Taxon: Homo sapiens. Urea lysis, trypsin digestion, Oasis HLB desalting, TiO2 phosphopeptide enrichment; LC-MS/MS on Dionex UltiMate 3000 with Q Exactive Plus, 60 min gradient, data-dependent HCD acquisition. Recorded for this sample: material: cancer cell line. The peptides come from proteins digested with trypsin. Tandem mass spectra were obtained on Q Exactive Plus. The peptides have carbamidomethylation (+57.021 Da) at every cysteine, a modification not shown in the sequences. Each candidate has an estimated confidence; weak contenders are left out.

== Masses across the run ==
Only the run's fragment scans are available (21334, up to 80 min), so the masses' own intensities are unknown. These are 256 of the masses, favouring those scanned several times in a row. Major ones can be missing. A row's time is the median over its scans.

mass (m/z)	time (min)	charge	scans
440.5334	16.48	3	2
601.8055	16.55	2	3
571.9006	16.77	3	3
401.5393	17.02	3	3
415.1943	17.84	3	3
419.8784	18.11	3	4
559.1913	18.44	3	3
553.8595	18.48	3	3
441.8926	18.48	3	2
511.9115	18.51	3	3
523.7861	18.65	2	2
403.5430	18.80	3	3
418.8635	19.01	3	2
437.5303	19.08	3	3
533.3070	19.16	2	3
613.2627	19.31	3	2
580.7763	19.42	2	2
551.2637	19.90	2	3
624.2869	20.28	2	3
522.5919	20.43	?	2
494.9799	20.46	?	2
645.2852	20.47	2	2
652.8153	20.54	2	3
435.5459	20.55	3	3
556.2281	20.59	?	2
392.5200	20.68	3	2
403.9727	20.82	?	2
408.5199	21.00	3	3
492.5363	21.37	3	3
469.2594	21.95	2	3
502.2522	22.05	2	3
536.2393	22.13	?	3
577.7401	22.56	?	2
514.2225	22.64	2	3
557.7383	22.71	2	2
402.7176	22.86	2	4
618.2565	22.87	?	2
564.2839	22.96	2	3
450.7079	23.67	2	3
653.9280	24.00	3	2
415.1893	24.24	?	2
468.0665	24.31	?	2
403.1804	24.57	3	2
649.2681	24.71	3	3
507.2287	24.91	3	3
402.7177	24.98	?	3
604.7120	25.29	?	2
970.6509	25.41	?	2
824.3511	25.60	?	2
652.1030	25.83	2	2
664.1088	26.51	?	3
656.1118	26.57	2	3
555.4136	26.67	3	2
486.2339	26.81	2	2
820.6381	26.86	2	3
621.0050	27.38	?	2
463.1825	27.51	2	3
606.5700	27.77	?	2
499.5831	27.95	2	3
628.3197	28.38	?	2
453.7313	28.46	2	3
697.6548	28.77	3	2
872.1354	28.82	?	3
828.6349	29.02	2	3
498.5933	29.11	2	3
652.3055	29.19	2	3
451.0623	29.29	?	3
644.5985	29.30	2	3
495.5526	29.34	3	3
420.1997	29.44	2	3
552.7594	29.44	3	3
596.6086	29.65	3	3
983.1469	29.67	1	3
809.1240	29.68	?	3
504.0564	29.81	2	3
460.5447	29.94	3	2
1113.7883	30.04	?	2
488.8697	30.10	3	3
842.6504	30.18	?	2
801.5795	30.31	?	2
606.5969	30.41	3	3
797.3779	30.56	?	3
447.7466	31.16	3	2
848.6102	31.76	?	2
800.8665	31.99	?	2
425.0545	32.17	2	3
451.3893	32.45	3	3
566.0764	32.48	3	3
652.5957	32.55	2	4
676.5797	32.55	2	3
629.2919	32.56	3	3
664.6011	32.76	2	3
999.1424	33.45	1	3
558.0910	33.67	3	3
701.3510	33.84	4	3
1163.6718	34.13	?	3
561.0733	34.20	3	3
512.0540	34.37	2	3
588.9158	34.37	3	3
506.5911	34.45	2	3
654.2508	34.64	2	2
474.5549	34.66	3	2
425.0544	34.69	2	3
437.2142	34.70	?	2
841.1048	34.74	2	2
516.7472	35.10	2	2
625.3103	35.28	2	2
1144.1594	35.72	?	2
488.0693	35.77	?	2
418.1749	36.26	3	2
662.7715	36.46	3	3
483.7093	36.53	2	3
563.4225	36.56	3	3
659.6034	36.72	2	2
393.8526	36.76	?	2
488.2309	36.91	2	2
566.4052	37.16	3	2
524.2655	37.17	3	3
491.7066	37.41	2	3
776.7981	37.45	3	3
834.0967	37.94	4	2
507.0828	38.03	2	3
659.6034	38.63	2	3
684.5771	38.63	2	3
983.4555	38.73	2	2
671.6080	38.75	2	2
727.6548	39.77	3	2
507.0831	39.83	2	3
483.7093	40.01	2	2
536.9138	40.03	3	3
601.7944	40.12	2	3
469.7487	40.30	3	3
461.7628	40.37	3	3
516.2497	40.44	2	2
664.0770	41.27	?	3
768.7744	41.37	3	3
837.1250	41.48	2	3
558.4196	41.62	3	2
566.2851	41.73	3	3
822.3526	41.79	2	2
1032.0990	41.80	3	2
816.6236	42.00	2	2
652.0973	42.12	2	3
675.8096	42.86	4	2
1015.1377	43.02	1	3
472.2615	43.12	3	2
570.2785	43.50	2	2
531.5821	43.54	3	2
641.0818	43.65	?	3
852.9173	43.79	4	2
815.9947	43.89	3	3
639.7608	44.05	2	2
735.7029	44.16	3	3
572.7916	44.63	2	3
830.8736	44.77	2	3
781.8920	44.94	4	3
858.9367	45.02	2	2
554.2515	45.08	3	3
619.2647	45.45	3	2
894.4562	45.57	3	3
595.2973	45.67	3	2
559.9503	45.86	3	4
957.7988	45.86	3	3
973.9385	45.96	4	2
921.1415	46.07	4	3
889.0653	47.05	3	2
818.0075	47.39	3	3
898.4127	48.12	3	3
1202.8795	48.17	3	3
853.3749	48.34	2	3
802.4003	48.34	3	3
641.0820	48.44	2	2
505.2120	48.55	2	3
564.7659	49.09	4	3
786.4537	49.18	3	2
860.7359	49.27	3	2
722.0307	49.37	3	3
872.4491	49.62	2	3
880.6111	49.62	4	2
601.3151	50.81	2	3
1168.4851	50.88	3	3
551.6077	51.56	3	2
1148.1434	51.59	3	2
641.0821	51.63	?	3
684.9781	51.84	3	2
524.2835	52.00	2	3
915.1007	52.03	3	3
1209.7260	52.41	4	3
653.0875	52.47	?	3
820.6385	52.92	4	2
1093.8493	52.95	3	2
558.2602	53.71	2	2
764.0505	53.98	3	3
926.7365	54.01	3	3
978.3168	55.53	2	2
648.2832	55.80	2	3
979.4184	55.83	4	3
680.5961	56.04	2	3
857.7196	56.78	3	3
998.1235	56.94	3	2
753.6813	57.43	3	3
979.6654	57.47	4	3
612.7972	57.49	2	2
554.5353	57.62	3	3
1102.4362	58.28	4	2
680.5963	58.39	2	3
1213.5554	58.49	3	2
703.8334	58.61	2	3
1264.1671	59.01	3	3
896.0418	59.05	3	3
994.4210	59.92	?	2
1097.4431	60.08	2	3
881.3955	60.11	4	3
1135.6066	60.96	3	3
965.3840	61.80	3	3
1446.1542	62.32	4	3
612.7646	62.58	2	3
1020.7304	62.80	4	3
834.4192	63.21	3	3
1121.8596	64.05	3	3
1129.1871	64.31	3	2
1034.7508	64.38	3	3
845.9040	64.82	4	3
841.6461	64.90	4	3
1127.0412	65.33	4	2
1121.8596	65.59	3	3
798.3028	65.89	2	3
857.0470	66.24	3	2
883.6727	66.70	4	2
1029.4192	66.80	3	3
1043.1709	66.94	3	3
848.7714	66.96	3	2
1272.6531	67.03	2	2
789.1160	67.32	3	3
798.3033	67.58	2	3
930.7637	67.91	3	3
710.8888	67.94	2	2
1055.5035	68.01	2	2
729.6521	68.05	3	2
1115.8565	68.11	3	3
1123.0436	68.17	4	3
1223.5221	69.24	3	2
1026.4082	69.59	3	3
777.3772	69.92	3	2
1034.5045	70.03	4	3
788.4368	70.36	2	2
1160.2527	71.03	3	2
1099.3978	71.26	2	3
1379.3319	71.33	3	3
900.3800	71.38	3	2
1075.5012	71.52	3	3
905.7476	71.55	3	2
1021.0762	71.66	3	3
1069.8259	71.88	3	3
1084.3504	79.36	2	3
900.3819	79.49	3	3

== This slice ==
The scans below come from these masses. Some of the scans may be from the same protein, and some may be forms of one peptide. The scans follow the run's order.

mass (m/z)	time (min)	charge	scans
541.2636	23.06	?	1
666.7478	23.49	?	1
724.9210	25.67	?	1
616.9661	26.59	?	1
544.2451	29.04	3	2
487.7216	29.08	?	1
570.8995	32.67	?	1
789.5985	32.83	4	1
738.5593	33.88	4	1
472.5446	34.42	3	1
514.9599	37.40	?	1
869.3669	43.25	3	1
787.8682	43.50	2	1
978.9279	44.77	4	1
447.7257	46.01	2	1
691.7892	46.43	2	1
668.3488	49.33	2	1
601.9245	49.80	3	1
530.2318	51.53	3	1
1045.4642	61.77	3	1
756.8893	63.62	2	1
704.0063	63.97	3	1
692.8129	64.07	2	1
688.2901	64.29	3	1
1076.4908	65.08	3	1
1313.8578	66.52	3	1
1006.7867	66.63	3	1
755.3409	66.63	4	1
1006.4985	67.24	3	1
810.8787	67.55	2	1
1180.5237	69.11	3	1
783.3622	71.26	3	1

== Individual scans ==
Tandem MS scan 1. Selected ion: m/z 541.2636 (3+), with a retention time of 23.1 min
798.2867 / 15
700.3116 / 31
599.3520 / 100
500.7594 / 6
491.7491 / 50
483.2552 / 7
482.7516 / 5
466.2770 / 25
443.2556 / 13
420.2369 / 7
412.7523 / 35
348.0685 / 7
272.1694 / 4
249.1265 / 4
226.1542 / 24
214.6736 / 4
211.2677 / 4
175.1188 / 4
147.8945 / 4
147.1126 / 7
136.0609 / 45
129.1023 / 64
Peak labels:
129.10,y1-H2O
147.11,y1
226.15,internal-PK
412.75,y7(2+)
599.35,y5
700.31,b7-H3PO4
798.29,b7
First choice: KGS[Phospho]VCADPKPQQVK (0.60)
From: RIPOR family member 3 (RIPOR3, Q96MK2), if the peptide is right

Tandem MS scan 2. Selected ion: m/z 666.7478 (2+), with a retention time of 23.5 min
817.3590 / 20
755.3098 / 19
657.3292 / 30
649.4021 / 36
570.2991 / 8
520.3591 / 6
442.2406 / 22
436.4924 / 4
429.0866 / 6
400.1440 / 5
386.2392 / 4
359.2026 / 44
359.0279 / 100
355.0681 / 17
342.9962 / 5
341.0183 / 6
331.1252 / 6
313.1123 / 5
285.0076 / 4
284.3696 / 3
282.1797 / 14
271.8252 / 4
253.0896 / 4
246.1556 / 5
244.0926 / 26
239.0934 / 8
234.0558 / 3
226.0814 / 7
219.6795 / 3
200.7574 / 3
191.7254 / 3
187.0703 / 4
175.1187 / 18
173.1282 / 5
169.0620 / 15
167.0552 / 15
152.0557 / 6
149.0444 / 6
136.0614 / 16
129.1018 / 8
Peak labels:
169.06,b2-H2O
175.12,y1
187.07,b2
226.08,b3-H2O
244.09,b3
313.11,b4-H2O
331.13,b4
359.20,y3
400.14,b5-H2O
442.24,y4-H3PO4
570.30,y5-H3PO4
657.33,y6-H3PO4
755.31,y6
817.36,y7-H3PO4
First choice: [Acetyl]-SGGSSCSQT[Phospho]PSR (0.95)
From: Eukaryotic translation initiation factor 4E-binding protein 1 (EIF4EBP1, Q13541)

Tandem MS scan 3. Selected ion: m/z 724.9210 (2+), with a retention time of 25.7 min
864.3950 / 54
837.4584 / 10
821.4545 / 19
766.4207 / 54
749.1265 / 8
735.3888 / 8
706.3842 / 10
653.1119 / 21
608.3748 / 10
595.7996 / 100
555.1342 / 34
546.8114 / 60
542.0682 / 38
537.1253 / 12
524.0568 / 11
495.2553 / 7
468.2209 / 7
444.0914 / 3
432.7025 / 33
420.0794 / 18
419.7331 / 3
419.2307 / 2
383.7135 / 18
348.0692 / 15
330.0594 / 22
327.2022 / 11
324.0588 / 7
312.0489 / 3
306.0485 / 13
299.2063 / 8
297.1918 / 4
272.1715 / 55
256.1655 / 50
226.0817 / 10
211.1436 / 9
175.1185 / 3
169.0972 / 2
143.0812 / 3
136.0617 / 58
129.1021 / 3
Peak labels: no assignments
First choice: unknown

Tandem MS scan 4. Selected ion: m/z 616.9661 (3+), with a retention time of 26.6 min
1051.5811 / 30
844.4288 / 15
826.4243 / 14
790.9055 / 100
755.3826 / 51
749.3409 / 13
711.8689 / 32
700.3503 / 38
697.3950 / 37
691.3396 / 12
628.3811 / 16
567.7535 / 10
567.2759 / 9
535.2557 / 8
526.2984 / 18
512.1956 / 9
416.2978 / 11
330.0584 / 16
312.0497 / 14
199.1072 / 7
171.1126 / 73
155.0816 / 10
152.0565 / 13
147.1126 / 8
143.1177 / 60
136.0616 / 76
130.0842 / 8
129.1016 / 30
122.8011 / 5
Peak labels:
129.10,y1-H2O
130.08,y1-NH3
143.12,a2
147.11,y1
171.11,b2
416.30,y3
526.30,y9-H3PO4(2+)
628.38,y5
697.40,y6-H3PO4
711.87,y13-H3PO4(2+)
755.38,y14-H3PO4(2+)
790.91,y15-H3PO4(2+)
826.42,y16-H3PO4(2+)
1051.58,y9-H3PO4
First choice: VAASGAQDPEKS[Phospho]PDRLK (0.99)
From: Centrosome and spindle pole-associated protein 1 (CSPP1, Q1MSJ5)

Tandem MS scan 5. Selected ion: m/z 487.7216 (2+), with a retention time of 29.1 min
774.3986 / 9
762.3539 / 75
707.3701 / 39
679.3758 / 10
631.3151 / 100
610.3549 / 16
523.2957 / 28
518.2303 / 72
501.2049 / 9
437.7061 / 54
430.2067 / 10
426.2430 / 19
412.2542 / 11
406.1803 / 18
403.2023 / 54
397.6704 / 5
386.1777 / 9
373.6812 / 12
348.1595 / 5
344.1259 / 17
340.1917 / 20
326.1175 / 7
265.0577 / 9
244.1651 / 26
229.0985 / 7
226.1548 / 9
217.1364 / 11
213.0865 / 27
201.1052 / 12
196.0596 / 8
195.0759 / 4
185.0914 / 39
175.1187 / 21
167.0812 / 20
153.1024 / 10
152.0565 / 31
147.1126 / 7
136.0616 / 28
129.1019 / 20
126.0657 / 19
Peak labels:
175.12,y1
185.09,a2
195.08,b2-H2O
201.11,internal-PM-CO
213.09,b2
229.10,internal-PM
326.12,b3-H2O
344.13,b3
386.18,y3-NH3
403.20,y3
430.21,y7(2+)
501.20,y4-NH3
518.23,y4
631.32,y5
762.35,y6
First choice: DPMIDNNR (0.99)
From: Protein arginine N-methyltransferase 5 (PRMT5, O14744)

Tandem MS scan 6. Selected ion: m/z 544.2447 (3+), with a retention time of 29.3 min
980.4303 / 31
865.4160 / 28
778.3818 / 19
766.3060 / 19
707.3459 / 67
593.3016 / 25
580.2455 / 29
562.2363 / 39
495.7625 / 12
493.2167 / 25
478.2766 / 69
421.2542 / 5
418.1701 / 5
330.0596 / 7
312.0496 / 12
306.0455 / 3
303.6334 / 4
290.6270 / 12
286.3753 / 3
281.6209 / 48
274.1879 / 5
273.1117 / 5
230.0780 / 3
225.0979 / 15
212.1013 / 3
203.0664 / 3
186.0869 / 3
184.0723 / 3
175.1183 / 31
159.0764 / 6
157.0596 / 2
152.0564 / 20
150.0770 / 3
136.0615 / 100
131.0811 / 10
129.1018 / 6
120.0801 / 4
Peak labels:
120.08,imm(F)
131.08,internal-SA-CO
159.08,internal-SA
175.12,y1
186.09,internal-AN
203.07,internal-DS
212.10,internal-PN
225.10,b2
230.08,internal-ND
274.19,y2
281.62,b6-H2O(2+)
290.63,b6(2+)
418.17,b9-H2O(2+)
421.25,y3
478.28,y4
493.22,b5
562.24,b6-H2O
580.25,b6
593.30,y5
707.35,y6
766.31,b8
778.38,y7
865.42,y8
First choice: HSGPNSADSANDGFVR (0.99)
From: Heterogeneous nuclear ribonucleoprotein F (HNRNPF, P52597)

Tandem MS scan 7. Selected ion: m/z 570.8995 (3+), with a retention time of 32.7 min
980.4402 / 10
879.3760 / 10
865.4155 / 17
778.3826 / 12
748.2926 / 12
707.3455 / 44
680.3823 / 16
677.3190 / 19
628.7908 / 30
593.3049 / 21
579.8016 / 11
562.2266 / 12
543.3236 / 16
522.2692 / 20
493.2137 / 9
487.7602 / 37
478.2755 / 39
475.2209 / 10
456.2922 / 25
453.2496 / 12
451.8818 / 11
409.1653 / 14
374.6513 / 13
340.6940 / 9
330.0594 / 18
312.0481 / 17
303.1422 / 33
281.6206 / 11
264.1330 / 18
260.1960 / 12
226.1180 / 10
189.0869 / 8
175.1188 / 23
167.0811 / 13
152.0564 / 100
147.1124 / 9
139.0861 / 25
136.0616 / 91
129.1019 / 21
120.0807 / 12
Relative to scan 6, this peptide measures about 79.96 Da heavier. Shared peaks include scan 6's b5, y1, y4, y5, y6, y7 and y8.
Peak labels:
120.08,imm(F)
175.12,y1
281.62,b6-H3PO4(2+)
374.65,b8-H3PO4(2+)
478.28,y4
493.21,b5
593.30,y5
707.35,y6
748.29,b8-H3PO4
778.38,y7
865.42,y8
980.44,y9
First choice: HSGPNS[Phospho]ADSANDGFVR (0.80); else HS[Phospho]GPNSADSANDGFVR (0.15)
These differ only in where the modification sits.
From: Heterogeneous nuclear ribonucleoprotein F (HNRNPF, P52597)

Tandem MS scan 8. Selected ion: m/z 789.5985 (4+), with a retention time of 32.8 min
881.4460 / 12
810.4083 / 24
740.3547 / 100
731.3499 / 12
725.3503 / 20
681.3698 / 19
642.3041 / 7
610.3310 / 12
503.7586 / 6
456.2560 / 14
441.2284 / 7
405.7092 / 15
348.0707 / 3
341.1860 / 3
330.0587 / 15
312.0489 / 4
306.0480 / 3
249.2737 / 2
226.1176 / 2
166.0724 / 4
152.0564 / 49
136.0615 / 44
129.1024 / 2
Peak labels:
129.10,y1-H2O
226.12,internal-PGA
341.19,b7(2+)
405.71,b8(2+)
441.23,b9(2+)
456.26,b4
503.76,y9(2+)
610.33,b6
642.30,y5
681.37,b7
810.41,b8
881.45,b9
First choice: RVAEPGAEATSSTGEESGS[Phospho]EHPPAVPM[Oxidation]HNK (0.10); else RVAEPGAEATSSTGEES[Phospho]GSEHPPAVPM[Oxidation]HNK (0.10); else RVAEPGAEATSS[Phospho]TGEESGSEHPPAVPM[Oxidation]HNK (0.10); else RVAEPGAEATS[Phospho]STGEESGSEHPPAVPM[Oxidation]HNK (0.10)
These differ only in where the modification sits.
From: Ribosomal RNA processing protein 1 homolog B (RRP1B, Q14684), if the peptide is right

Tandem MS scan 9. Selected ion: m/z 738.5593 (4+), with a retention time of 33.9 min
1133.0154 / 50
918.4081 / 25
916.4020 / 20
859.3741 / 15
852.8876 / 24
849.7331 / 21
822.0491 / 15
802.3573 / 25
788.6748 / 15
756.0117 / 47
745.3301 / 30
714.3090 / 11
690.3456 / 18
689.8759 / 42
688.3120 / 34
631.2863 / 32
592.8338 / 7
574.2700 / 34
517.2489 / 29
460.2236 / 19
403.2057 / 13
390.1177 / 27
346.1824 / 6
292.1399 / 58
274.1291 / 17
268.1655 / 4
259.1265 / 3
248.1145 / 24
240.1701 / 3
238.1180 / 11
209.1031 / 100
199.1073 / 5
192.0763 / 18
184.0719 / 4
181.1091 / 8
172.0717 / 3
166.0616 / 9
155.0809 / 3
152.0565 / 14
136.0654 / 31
Peak labels:
155.08,internal-PG
172.07,internal-GGG
181.11,a2
199.11,internal-PT
209.10,b2
259.13,y7(2+)
268.17,internal-PGI
292.14,b3-H3PO4
346.18,y4
390.12,b3
403.21,y5
460.22,y6
517.25,y7
574.27,y8
631.29,y9
688.31,y10
745.33,y11
788.67,y28(3+)
802.36,y12
852.89,y23-H3PO4(2+)
859.37,y13
916.40,y14
918.41,y24-H3PO4(2+)
First choice: AHT[Phospho]PTPGIYMGRPTHS[Phospho]GGGGGGGGGGGGGGGGR (0.70); else AHT[Phospho]PTPGIYMGRPT[Phospho]HSGGGGGGGGGGGGGGGGR (0.25)
These differ only in where the modification sits.
From: Transformer-2 protein homolog alpha (TRA2A, Q13595)

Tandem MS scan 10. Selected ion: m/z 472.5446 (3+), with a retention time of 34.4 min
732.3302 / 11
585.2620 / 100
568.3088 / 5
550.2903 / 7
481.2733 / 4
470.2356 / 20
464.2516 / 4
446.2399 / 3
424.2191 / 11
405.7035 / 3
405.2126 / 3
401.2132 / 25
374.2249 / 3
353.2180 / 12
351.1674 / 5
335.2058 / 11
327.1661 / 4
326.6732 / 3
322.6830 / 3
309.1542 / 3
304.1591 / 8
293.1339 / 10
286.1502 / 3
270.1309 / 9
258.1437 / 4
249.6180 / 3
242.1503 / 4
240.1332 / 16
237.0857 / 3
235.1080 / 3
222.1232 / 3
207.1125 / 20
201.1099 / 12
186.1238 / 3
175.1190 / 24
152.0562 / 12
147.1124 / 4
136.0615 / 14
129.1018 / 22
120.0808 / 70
Peak labels:
120.08,imm(F)
175.12,y1
201.11,y3(2+)
207.11,internal-SF-CO
235.11,internal-SF
240.13,b2-H2O
242.15,internal-LQ
258.14,b2
286.15,y2-H2O
293.13,y5-H3PO4(2+)
304.16,y2
353.22,b3-H2O
401.21,y3
470.24,y4-H3PO4
481.27,b4-H2O
568.31,b5-H2O
585.26,y5-H3PO4
732.33,y6-H3PO4
First choice: EKLQSFDS[Phospho]PER (0.98)
From: RNA-binding protein 6 (RBM6, P78332)

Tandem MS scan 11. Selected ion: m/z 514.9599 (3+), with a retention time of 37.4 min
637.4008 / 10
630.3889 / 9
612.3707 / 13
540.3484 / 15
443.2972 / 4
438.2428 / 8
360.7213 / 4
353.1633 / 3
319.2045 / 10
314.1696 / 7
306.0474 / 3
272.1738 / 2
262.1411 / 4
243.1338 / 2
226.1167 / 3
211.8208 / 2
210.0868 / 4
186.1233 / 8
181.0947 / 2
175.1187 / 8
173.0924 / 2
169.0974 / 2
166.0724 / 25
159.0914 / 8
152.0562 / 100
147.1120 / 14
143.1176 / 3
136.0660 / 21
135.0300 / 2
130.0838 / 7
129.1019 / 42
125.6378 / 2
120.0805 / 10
Peak labels:
129.10,y1-H2O
130.08,y1-NH3
147.11,y1
169.10,b2-NH3
186.12,b2
314.17,internal-LEA
319.20,y6(2+)
360.72,y7-H3PO4(2+)
443.30,y4
540.35,y5
612.37,b6
630.39,y12-H3PO4(2+)
637.40,y6
First choice: GKLEAIIT[Phospho]PPPAKK (0.99)
From: Core histone macro-H2A.1 (MACROH2A1, O75367)

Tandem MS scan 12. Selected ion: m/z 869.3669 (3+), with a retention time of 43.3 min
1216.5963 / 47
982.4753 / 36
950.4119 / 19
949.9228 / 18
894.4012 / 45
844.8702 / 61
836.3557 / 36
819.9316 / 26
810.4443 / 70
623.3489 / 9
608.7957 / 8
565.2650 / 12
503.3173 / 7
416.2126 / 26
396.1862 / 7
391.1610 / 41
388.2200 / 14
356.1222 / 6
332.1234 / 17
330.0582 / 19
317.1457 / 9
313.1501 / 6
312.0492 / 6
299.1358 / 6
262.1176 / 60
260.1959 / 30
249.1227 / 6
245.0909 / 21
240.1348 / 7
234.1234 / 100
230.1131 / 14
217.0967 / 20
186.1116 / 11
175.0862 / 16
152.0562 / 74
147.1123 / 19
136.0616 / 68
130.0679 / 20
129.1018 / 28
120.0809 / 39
Peak labels:
120.08,imm(F)
129.10,y1-H2O
147.11,y1
230.11,internal-TQ
234.12,a2
245.09,b2-NH3
260.20,y2
262.12,b2
391.16,b3
503.32,y5
608.80,y12(2+)
810.44,y8
844.87,y16-H3PO4(2+)
894.40,y17-H3PO4(2+)
982.48,y10
1216.60,y12
First choice: NFETTQVCNES[Phospho]PHGDGYSSGVIK (0.90)
From: Uncharacterized protein KIAA0232 (KIAA0232, Q92628)

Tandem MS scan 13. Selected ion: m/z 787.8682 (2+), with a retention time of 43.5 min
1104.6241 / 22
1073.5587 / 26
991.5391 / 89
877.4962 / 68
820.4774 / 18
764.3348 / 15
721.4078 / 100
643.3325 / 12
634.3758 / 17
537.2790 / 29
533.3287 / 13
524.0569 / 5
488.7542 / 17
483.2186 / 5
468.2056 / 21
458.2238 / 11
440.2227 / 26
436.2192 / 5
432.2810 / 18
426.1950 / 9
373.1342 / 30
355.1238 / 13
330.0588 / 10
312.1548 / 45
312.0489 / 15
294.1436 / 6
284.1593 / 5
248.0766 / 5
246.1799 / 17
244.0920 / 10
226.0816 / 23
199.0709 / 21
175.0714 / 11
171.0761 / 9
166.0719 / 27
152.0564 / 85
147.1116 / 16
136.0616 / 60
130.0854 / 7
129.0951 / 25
Peak labels:
130.09,y1-NH3
147.11,y1
175.07,b2
244.09,b3-H3PO4
246.18,y2
373.13,b4-H3PO4
432.28,y4
533.33,y5
634.38,y6
721.41,y7
820.48,y8
877.50,y9
991.54,y10
1104.62,y11
First choice: SSS[Phospho]ELNGVSTTSVVK (0.85); else SS[Phospho]SELNGVSTTSVVK (0.05); else S[Phospho]SSELNGVSTTSVVK (0.05)
These differ only in where the modification sits.
From: Endophilin-A3 (SH3GL3, Q99963)

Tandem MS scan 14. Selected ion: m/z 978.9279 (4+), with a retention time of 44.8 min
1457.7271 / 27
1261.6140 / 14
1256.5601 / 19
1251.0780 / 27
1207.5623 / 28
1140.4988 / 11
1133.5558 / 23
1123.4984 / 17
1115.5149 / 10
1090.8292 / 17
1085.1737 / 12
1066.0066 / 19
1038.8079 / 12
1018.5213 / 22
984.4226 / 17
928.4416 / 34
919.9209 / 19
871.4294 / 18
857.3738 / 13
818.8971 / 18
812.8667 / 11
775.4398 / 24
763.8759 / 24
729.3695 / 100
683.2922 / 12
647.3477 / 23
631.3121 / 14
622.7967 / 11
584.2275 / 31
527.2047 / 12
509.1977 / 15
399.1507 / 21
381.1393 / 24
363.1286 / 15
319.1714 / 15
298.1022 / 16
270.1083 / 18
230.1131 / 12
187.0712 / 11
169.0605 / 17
Peak labels:
169.06,b2-H2O
187.07,b2
230.11,internal-TQ
298.10,b3-H2O
319.17,y3
399.15,b4-H2O
527.20,b5-H2O
584.23,b6-H2O
622.80,y11-NH3(2+)
631.31,y11(2+)
647.35,y6
683.29,b7-H2O
729.37,y13(2+)
763.88,y14-H3PO4(2+)
775.44,y7
812.87,y14(2+)
871.43,y16-H3PO4(2+)
928.44,y17-H3PO4(2+)
1018.52,y9
1066.01,y19-H3PO4(2+)
1123.50,y30(3+)
1133.56,y10
1207.56,y22-H3PO4(2+)
1251.08,y23-H3PO4(2+)
1256.56,y22(2+)
1261.61,y11
1457.73,y13
First choice: EGETQGVAFEHESPADFQNSQS[Phospho]PVQDQDKSQLSGR (0.85)
From: RNA-binding protein 6 (RBM6, P78332)

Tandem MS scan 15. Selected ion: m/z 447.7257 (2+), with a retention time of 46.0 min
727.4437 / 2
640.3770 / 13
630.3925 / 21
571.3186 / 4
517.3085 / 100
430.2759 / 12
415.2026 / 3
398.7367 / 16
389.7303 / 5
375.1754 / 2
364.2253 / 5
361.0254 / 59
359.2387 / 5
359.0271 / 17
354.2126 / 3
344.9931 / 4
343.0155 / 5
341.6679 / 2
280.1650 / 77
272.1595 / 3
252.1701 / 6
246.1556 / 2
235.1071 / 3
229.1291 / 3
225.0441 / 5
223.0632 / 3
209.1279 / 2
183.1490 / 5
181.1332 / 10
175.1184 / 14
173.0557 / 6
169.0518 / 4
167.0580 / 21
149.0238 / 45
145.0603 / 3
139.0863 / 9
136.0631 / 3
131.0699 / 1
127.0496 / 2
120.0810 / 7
Peak labels:
175.12,y1
229.13,y2-NH3
246.16,y2
272.16,internal-LSA
280.17,b3-H3PO4
359.24,y3
364.23,y7(2+)
398.74,precursor-H3PO4(2+)
430.28,y4
517.31,y5
630.39,y6
727.44,y7
First choice: S[Phospho]PLSALAR (0.99)
From: Myb-binding protein 1A (MYBBP1A, Q9BQG0)

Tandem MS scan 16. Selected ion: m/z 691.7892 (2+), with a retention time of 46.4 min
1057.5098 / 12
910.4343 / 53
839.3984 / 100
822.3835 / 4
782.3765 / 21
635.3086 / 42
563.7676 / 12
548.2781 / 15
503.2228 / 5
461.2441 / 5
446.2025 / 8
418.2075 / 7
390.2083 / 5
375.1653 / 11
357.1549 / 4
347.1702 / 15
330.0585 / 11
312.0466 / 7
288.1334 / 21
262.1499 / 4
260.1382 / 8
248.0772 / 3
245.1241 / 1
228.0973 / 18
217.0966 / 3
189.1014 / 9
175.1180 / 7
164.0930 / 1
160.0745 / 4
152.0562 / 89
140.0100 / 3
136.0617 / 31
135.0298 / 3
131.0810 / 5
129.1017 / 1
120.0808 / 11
Peak labels:
120.08,imm(F)
131.08,a2
175.12,y1
228.10,b3-H3PO4
245.12,y2-NH3
262.15,y2
375.17,b4-H3PO4
390.21,y3
446.20,b5-H3PO4
461.24,y4
503.22,b6-H3PO4
548.28,y5
563.77,y11-H3PO4(2+)
635.31,y6
782.38,y7
839.40,y8
910.43,y9
1057.51,y10
First choice: SAS[Phospho]FAGFSSAQSR (0.90); else S[Phospho]ASFAGFSSAQSR (0.05)
These differ only in where the modification sits.
From: RIPOR family member 3 (RIPOR3, Q96MK2)

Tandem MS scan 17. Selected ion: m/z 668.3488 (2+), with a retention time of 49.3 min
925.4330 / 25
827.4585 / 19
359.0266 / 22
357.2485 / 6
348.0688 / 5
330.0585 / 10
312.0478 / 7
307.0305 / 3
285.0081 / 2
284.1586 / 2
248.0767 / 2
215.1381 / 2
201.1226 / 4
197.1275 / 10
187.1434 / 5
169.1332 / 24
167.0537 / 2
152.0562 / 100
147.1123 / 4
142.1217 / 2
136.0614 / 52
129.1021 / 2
Peak labels:
129.10,y1-H2O
147.11,y1
187.14,a2
197.13,b2-H2O
215.14,b2
284.16,internal-PVS
357.25,y3
827.46,y8-H3PO4
925.43,y8
First choice: LTPVSLSNS[Phospho]PIK (0.65); else LTPVSLS[Phospho]NSPIK (0.15); else LTPVS[Phospho]LSNSPIK (0.10)
These differ only in where the modification sits.
From: Transcriptional regulator ATRX (ATRX, P46100)

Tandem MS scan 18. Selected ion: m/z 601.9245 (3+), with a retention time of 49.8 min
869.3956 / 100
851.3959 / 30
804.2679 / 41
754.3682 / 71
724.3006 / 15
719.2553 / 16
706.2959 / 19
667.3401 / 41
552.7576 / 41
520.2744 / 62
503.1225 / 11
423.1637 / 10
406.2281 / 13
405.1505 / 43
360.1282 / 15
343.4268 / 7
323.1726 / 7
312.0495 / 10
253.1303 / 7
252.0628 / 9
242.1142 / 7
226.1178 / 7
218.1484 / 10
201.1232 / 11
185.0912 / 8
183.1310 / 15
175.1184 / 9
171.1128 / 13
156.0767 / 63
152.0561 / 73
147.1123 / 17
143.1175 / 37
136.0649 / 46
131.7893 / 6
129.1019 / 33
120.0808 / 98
Peak labels:
120.08,imm(F)
129.10,y1-H2O
143.12,internal-GL-CO
147.11,y1
171.11,internal-GL
201.12,y2-NH3
218.15,y2
406.23,y4
423.16,b4-H3PO4
503.12,b4-H2O
520.27,y5
667.34,y6
724.30,b7-H3PO4
754.37,y7
804.27,b7-H2O
851.40,y8-H2O
869.40,y8
First choice: ESHS[Phospho]PFGLDSFNSTAK (0.80); else ES[Phospho]HSPFGLDSFNSTAK (0.20)
These differ only in where the modification sits.
From: Lysine-specific demethylase 3B (KDM3B, Q7LBC6)

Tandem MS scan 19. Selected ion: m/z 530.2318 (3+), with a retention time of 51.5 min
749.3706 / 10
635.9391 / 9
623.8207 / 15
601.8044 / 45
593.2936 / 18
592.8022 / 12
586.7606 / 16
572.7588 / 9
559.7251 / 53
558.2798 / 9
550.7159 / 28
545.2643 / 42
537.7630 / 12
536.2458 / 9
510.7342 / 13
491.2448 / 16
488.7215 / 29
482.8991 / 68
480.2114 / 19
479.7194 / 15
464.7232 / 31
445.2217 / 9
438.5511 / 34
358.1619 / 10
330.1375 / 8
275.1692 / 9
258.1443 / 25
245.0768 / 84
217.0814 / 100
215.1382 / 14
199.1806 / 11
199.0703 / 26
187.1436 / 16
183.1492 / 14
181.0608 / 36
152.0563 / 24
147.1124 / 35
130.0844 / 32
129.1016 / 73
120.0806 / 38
Peak labels: no assignments
First choice: unassigned

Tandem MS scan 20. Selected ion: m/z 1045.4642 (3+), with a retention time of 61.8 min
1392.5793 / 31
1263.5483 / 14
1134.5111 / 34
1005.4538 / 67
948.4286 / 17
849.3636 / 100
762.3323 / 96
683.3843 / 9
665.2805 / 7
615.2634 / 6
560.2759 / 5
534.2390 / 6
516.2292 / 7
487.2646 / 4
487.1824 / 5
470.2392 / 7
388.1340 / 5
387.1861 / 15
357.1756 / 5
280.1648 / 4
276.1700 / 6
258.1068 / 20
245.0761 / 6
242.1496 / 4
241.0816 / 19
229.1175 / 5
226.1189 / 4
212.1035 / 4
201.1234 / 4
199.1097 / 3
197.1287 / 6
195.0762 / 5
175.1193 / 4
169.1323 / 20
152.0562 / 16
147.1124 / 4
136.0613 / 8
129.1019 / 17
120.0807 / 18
Peak labels:
120.08,imm(F)
129.10,y1-H2O
147.11,y1
169.13,internal-PV-CO
197.13,internal-PV
201.12,internal-VT
226.12,internal-QP
229.12,internal-EV
242.15,internal-IQ
245.08,internal-DE
258.11,internal-QE
276.17,b2
357.18,internal-QEV
387.19,y3-H2O
388.13,internal-EEE
487.18,internal-PMEE
487.26,b4-H3PO4
516.23,y4-H2O
534.24,y4
665.28,y5
683.38,b6-H3PO4
762.33,y6
849.36,y7
948.43,y8
1005.45,y9
1263.55,y11
1392.58,y12
First choice: FKT[Phospho]QPVTFDEIQEVEEEGVSPMEEEK (0.80); else FKTQPVT[Phospho]FDEIQEVEEEGVSPMEEEK (0.15)
These differ only in where the modification sits.
From: Uncharacterized protein C11orf96 (C11orf96, Q7Z7L8)

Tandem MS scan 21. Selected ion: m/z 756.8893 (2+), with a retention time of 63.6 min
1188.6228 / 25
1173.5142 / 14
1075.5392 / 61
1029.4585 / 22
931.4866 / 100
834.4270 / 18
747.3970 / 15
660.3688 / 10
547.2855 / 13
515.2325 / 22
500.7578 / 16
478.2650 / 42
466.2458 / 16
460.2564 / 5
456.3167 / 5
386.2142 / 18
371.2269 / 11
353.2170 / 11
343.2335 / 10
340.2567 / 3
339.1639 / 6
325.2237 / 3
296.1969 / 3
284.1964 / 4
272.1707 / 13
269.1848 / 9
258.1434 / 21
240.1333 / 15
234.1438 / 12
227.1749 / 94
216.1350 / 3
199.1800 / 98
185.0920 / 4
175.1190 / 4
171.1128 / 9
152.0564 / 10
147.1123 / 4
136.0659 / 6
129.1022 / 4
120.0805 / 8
Peak labels:
120.08,imm(F)
129.10,y1-H2O
147.11,y1
171.11,internal-LG
185.09,internal-SP
199.18,a2
216.14,y2-H2O
227.17,b2
234.14,y2
240.13,internal-LGS-H2O
258.14,internal-LGS
284.20,internal-LLG
340.26,b3
371.23,internal-LLGS
460.26,y4-H2O
466.25,y9-H3PO4(2+)
478.27,y4
515.23,y9(2+)
547.29,y5-H3PO4
660.37,y6-H3PO4
747.40,y7-H3PO4
834.43,y8-H3PO4
931.49,y9-H3PO4
1029.46,y9
1075.54,y11-H3PO4
1173.51,y11
1188.62,y12-H3PO4
First choice: LLLGSPSSLS[Phospho]PFSK (0.99)
From: BCL11 transcription factor A (BCL11A, Q9H165)

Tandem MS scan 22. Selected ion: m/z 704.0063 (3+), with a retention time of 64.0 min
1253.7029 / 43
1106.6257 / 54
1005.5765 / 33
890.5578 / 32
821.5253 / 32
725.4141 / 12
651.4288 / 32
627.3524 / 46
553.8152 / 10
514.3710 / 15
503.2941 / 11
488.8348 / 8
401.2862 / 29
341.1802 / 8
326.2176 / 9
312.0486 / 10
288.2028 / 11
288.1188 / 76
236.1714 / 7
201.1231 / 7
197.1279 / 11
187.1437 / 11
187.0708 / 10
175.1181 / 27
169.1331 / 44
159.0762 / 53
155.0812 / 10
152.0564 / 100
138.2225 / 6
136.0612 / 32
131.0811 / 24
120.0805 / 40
Peak labels:
120.08,imm(F)
131.08,a2
155.08,internal-GP
159.08,b2
169.13,internal-PV-CO
175.12,y1
187.07,internal-GE
197.13,internal-PV
288.12,b3
288.20,y2
326.22,y5(2+)
341.18,internal-SGPV
401.29,y3
503.29,y9-H3PO4(2+)
514.37,y4
553.82,y10-H3PO4(2+)
627.35,y11-H3PO4(2+)
651.43,y5
725.41,y13-H3PO4(2+)
890.56,y8-H3PO4
1005.58,y9-H3PO4
1106.63,y10-H3PO4
1253.70,y11-H3PO4
First choice: TGEMSGPVFTDS[Phospho]GIHIILR (0.99)
From: Peptidyl-prolyl cis-trans isomerase NIMA-interacting 1 (PIN1, Q13526)

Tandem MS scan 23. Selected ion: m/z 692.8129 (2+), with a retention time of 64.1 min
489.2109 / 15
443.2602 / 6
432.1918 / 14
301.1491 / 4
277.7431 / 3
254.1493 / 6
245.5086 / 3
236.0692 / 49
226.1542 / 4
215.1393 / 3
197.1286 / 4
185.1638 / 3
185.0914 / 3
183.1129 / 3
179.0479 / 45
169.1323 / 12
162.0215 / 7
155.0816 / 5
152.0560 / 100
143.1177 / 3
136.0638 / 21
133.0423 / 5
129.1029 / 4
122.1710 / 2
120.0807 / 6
Peak labels:
133.04,imm(C(cam))
169.13,a2
179.05,y1
197.13,b2
236.07,y2
First choice: VPTIS[Phospho]INKTDGC (0.20); else VPT[Phospho]ISINKTDGC (0.10)
These differ only in where the modification sits.
From: Adenylyl cyclase-associated protein 1 (CAP1, Q01518), if the peptide is right

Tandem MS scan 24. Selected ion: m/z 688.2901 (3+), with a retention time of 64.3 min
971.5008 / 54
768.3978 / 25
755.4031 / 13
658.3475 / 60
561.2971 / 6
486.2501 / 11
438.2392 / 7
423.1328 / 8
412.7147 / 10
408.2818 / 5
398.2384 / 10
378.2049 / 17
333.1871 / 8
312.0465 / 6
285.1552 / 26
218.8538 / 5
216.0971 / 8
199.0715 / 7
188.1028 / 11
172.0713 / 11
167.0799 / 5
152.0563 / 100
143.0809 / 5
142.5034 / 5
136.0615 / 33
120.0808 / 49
Peak labels:
120.08,imm(F)
188.10,a2
199.07,b2-NH3
216.10,b2
333.19,y3
378.20,y7(2+)
412.71,y8-H3PO4(2+)
423.13,internal-CDF
486.25,y9-H3PO4(2+)
561.30,y5
658.35,y6
755.40,y7
First choice: NTENCDFLFS[Phospho]PPEVTGR (0.90)
From: Transforming acidic coiled-coil-containing protein 3 (TACC3, Q9Y6A5)

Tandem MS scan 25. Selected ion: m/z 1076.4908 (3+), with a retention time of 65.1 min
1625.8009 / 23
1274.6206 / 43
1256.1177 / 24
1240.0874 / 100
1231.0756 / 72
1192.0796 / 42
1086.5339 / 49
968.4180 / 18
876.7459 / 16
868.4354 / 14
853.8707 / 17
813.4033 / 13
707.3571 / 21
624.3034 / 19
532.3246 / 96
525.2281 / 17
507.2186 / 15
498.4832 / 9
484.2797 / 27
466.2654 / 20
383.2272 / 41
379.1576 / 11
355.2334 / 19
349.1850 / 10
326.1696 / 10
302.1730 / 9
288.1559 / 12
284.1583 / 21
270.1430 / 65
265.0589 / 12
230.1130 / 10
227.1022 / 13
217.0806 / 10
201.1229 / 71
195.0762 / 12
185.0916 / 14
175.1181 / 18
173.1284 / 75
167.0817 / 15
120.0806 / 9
Peak labels:
120.08,imm(F)
167.08,internal-PS-H2O
173.13,a2
175.12,y1
185.09,internal-PS
201.12,b2
230.11,internal-TQ
270.14,b3-H2O
288.16,b3
326.17,internal-PDL
383.23,b4-H2O
484.28,b5-H3PO4
532.32,y4
707.36,y12(2+)
813.40,y14(2+)
968.42,y16(2+)
1086.53,y9
1274.62,b12-H2O
1625.80,y14
First choice: TVSLT[Phospho]PSPTTQVET[Phospho]PDLVDHDNTSPLFR (0.60); else TVSLTPS[Phospho]PTTQVET[Phospho]PDLVDHDNTSPLFR (0.15); else TVS[Phospho]LTPSPTTQVET[Phospho]PDLVDHDNTSPLFR (0.05)
These differ only in where the modification sits.
From: Tyrosine-protein phosphatase non-receptor type 12 (PTPN12, Q05209), if the peptide is right

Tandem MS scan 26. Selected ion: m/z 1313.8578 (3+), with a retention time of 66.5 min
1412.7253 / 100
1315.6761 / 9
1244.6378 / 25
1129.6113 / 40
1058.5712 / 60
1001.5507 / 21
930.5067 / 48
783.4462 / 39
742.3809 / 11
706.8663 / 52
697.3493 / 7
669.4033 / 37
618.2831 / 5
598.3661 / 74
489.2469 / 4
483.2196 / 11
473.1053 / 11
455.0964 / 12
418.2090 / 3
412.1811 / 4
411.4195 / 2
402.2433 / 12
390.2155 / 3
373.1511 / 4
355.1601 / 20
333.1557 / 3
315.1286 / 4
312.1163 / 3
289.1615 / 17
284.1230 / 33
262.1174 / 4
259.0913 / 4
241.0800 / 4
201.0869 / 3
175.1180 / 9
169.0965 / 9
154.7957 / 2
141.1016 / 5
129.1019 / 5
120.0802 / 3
Peak labels:
120.08,imm(F)
129.10,a2
141.10,internal-AP-CO
169.10,internal-AP
175.12,y1
201.09,internal-AE
241.08,internal-EE-H2O
259.09,internal-EE
262.12,internal-NF
284.12,internal-PAD
289.16,y2
315.13,internal-ADAG
333.16,internal-NFA
355.16,internal-APAD
373.15,internal-PM[Oxidation]Q
390.22,a4
402.24,y3
412.18,internal-PADAG
418.21,b4
483.22,internal-PADAGA
489.25,b5
598.37,y5
618.28,b6
669.40,y6
706.87,y14(2+)
742.38,y15(2+)
783.45,y7
930.51,y8
1001.55,y9
1058.57,y10
1129.61,y11
1244.64,y12
1315.68,y13
1412.73,y14
First choice: GVNFAEEPM[Oxidation]QS[Phospho]DS[Phospho]EDGEEEEAAPADAGAFNAPVINR (0.90)
From: cAMP-dependent protein kinase type II-beta regulatory subunit (PRKAR2B, P31323)

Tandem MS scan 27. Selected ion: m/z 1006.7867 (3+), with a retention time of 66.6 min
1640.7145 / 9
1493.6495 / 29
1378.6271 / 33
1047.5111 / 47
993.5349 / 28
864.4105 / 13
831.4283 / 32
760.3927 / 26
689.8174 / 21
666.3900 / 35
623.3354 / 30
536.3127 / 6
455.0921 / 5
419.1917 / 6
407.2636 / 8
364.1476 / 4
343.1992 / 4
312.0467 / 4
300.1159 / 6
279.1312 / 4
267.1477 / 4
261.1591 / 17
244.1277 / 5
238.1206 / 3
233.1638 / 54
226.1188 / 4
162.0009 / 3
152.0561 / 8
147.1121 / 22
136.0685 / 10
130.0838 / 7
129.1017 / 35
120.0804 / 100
Peak labels:
120.08,imm(F)
129.10,y1-H2O
130.08,y1-NH3
147.11,y1
233.16,a2
244.13,internal-DK
261.16,b2
364.15,internal-FSE
407.26,y3
536.31,y4
623.34,y5
689.82,y12-H3PO4(2+)
760.39,y6
831.43,y7
864.41,b8
1047.51,y9
1378.63,y12-H3PO4
1493.65,y13-H3PO4
1640.71,y14-H3PO4
First choice: FISDKDASIVGFFDDS[Phospho]FSEAHSEFLK (0.80); else FISDKDASIVGFFDDSFS[Phospho]EAHSEFLK (0.10)
These differ only in where the modification sits.
From: Protein disulfide-isomerase A3 (PDIA3, P30101)

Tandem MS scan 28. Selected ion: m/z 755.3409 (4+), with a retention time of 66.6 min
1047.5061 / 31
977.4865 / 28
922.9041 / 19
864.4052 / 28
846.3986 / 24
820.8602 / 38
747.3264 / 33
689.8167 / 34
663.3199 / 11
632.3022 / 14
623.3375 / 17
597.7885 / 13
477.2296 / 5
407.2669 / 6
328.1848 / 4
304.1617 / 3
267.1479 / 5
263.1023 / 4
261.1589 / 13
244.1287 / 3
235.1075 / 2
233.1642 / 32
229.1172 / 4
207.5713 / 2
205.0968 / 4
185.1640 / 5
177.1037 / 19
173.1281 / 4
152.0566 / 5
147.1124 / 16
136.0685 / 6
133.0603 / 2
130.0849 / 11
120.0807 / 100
Peak labels:
120.08,imm(F)
130.08,y1-NH3
147.11,y1
205.10,internal-GF
233.16,a2
235.11,internal-FS
244.13,internal-DK
261.16,b2
263.10,internal-FD
304.16,internal-VGF
407.27,y3
477.23,internal-SEFL
597.79,y10(2+)
623.34,y5
632.30,y11-H3PO4(2+)
689.82,y12-H3PO4(2+)
747.33,y13-H3PO4(2+)
820.86,y14-H3PO4(2+)
846.40,b8-H2O
864.41,b8
922.90,y16-H3PO4(2+)
977.49,b9
1047.51,y9
First choice: FISDKDASIVGFFDDS[Phospho]FSEAHSEFLK (0.95)
From: Protein disulfide-isomerase A3 (PDIA3, P30101)

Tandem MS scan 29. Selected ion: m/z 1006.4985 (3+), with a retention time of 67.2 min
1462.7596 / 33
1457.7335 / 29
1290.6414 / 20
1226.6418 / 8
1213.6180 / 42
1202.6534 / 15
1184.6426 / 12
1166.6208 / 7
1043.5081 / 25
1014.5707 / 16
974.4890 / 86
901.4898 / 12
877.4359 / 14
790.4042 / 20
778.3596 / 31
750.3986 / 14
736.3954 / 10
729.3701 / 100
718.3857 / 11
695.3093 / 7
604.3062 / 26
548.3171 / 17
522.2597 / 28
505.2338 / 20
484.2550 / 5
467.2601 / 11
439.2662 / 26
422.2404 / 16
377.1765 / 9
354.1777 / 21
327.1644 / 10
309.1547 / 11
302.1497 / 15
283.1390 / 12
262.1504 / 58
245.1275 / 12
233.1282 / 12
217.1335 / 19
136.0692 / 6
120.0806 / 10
Peak labels:
120.08,imm(F)
245.13,y2-NH3
262.15,y2
283.14,b4
302.15,internal-PFG
354.18,b5
377.18,y3
439.27,a6
467.26,b6
505.23,y4
522.26,y10-H3PO4(2+)
548.32,internal-PSHLL
604.31,y5
729.37,y14-H3PO4(2+)
778.36,y14(2+)
790.40,y7
877.44,y8
901.49,b10
974.49,y9
1014.57,b11
1043.51,y10-H3PO4
1184.64,b13-H2O
1202.65,b13
1213.62,y12-H3PO4
1457.73,y14-H3PO4
1462.76,b15
First choice: AGGPAIPSHLLSTPYPFGLS[Phospho]PSSVVQDSR (0.99)
From: Genetic suppressor element 1 (GSE1, Q14687)

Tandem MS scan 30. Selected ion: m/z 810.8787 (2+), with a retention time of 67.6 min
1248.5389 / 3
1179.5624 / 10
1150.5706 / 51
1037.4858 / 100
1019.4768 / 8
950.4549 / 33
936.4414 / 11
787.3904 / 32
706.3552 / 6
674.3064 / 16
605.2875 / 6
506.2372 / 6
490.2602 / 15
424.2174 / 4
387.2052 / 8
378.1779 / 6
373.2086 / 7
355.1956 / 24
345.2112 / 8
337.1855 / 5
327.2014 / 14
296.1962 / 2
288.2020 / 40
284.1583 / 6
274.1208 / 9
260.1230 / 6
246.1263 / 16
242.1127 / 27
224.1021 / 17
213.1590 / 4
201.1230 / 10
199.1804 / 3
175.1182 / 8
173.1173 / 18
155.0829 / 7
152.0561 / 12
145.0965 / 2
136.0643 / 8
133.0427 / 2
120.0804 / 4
Peak labels:
145.10,a2
155.08,b2-H2O
175.12,y1
201.12,internal-SI
242.11,b3-H2O
260.12,b3
288.20,y2
345.21,a4
355.20,b4-H2O
373.21,b4
490.26,y4
605.29,y5
674.31,y6-H3PO4
787.39,y7-H3PO4
950.45,y8-H3PO4
1037.49,y9-H3PO4
1150.57,y10-H3PO4
1248.54,y10
First choice: ATSILSYLS[Phospho]DSDLR (0.99)
From: RIPOR family member 3 (RIPOR3, Q96MK2)

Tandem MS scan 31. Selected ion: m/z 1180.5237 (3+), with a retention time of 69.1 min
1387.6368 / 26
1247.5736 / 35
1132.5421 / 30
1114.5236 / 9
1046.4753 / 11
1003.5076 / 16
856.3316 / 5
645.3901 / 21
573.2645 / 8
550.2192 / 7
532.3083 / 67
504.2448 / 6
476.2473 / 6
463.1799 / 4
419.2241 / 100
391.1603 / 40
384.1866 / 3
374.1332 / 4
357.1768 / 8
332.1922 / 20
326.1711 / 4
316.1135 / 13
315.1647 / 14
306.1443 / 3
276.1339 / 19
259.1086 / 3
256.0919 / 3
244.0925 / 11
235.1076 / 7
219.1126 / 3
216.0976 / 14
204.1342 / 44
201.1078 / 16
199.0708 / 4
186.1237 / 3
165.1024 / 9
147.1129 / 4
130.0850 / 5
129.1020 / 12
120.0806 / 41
Peak labels:
120.08,imm(F)
129.10,y1-H2O
130.09,y1-NH3
147.11,y1
186.12,y2-H2O
201.11,y4-H2O(2+)
204.13,y2
216.10,internal-SQ
219.11,internal-FA
235.11,internal-SF
244.09,internal-QD
259.11,b2-NH3
276.13,b2
306.14,internal-SFA
315.16,y3-NH3
316.11,internal-AED
332.19,y3
357.18,internal-QDL
374.13,b3-NH3
391.16,b3
419.22,y4
463.18,internal-FAED
476.25,a4
504.24,b4
532.31,y5
573.26,b5-H2O
645.39,y6
1003.51,y9
1046.48,b10-H2O
1132.54,y10
1247.57,y11
1387.64,y13-H3PO4
First choice: FQDLSEGSSISQLSFAEDIS[Phospho]ADEDDQILSQGK (0.75)
From: Ribosomal RNA processing protein 1 homolog B (RRP1B, Q14684), if the peptide is right

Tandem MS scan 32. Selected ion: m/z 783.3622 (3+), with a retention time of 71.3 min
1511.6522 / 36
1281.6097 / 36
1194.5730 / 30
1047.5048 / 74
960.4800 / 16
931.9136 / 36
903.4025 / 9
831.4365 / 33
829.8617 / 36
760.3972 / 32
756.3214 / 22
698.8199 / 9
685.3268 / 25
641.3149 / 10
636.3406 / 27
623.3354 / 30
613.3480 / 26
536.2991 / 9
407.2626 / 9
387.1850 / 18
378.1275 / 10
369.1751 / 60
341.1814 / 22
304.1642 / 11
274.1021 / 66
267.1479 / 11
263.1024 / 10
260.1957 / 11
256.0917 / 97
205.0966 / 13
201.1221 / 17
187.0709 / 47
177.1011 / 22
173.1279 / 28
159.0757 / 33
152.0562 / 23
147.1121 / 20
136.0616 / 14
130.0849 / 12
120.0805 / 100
Against scan 28, the neutral mass is about 670.27 Da lighter. Recurring here: scan 28's y1, y3, y5 and y9.
Peak labels:
120.08,imm(F)
130.08,y1-NH3
147.11,y1
159.08,a2
173.13,internal-SI-CO
177.10,internal-GF-CO
187.07,b2
201.12,internal-SI
205.10,internal-GF
256.09,b3-H2O
260.20,y2
263.10,internal-FD
274.10,b3
304.16,internal-VGF
369.18,b4-H2O
378.13,internal-FDD
387.19,b4
407.26,y3
536.30,y4
623.34,y5
641.31,y11(2+)
698.82,y12(2+)
756.32,y13(2+)
760.40,y6
829.86,y14(2+)
831.44,y7
903.40,y15(2+)
931.91,y16(2+)
960.48,y8
1047.50,y9
1194.57,y10
1281.61,y11
1511.65,y13
First choice: DASIVGFFDDSFSEAHSEFLK (0.99)
From: Protein disulfide-isomerase A3 (PDIA3, P30101)

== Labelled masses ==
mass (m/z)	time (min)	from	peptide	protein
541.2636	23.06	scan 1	KGS[Phospho]VCADPKPQQVK (uncertain)	RIPOR3, if the peptide is right
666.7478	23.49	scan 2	[Acetyl]-SGGSSCSQT[Phospho]PSR	EIF4EBP1
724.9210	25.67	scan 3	unlabelled	-
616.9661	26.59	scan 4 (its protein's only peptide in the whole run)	VAASGAQDPEKS[Phospho]PDRLK	CSPP1 (rests on one peptide)
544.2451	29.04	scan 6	HSGPNSADSANDGFVR	HNRNPF
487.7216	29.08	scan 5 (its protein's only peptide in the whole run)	DPMIDNNR	PRMT5 (rests on one peptide)
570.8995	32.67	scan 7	HSGPNS[Phospho]ADSANDGFVR (site uncertain)	HNRNPF
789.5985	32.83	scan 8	RVAEPGAEATSSTGEESGS[Phospho]EHPPAVPM[Oxidation]HNK (only a guess)	RRP1B, if the peptide is right
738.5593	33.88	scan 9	AHT[Phospho]PTPGIYMGRPTHS[Phospho]GGGGGGGGGGGGGGGGR (site uncertain)	TRA2A
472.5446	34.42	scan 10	EKLQSFDS[Phospho]PER	RBM6
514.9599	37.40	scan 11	GKLEAIIT[Phospho]PPPAKK	MACROH2A1
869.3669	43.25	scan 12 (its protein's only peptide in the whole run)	NFETTQVCNES[Phospho]PHGDGYSSGVIK	KIAA0232 (rests on one peptide)
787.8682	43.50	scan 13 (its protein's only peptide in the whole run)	SSS[Phospho]ELNGVSTTSVVK (site uncertain)	SH3GL3 (rests on one peptide)
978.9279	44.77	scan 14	EGETQGVAFEHESPADFQNSQS[Phospho]PVQDQDKSQLSGR	RBM6
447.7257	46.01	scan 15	S[Phospho]PLSALAR	MYBBP1A
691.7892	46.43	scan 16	SAS[Phospho]FAGFSSAQSR (site uncertain)	RIPOR3
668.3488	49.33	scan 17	LTPVSLSNS[Phospho]PIK (site uncertain)	ATRX
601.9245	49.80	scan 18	ESHS[Phospho]PFGLDSFNSTAK (site uncertain)	KDM3B
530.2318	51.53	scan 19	unlabelled	-
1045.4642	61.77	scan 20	FKT[Phospho]QPVTFDEIQEVEEEGVSPMEEEK (site uncertain)	C11orf96
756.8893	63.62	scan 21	LLLGSPSSLS[Phospho]PFSK	BCL11A
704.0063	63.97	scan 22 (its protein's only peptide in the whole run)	TGEMSGPVFTDS[Phospho]GIHIILR	PIN1 (rests on one peptide)
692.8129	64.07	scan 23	VPTIS[Phospho]INKTDGC (only a guess)	CAP1, if the peptide is right
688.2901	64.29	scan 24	NTENCDFLFS[Phospho]PPEVTGR	TACC3
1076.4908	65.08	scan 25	TVSLT[Phospho]PSPTTQVET[Phospho]PDLVDHDNTSPLFR (uncertain)	PTPN12, if the peptide is right
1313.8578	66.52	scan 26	GVNFAEEPM[Oxidation]QS[Phospho]DS[Phospho]EDGEEEEAAPADAGAFNAPVINR	PRKAR2B
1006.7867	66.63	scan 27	FISDKDASIVGFFDDS[Phospho]FSEAHSEFLK (site uncertain)	PDIA3
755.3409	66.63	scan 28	FISDKDASIVGFFDDS[Phospho]FSEAHSEFLK	PDIA3
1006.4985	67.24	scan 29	AGGPAIPSHLLSTPYPFGLS[Phospho]PSSVVQDSR	GSE1
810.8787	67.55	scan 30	ATSILSYLS[Phospho]DSDLR	RIPOR3
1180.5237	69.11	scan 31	FQDLSEGSSISQLSFAEDIS[Phospho]ADEDDQILSQGK (uncertain)	RRP1B, if the peptide is right
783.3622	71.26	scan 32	DASIVGFFDDSFSEAHSEFLK	PDIA3

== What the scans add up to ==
- Scans 10 and 14: 2 peptides of RNA-binding protein 6 (RBM6, P78332). These scans cover residues 341-375 and 1018-1028 of its 1123 residues.
- Scans 16 and 30: 2 peptides of RIPOR family member 3 (RIPOR3, Q96MK2). These scans cover residues 22-34 and 376-389 of its 946 residues. Scan 1 may belong here too.
- Scans 27, 28 and 32: 2 peptides of Protein disulfide-isomerase A3 (PDIA3, P30101). These scans cover residues 148-173 of its 505 residues.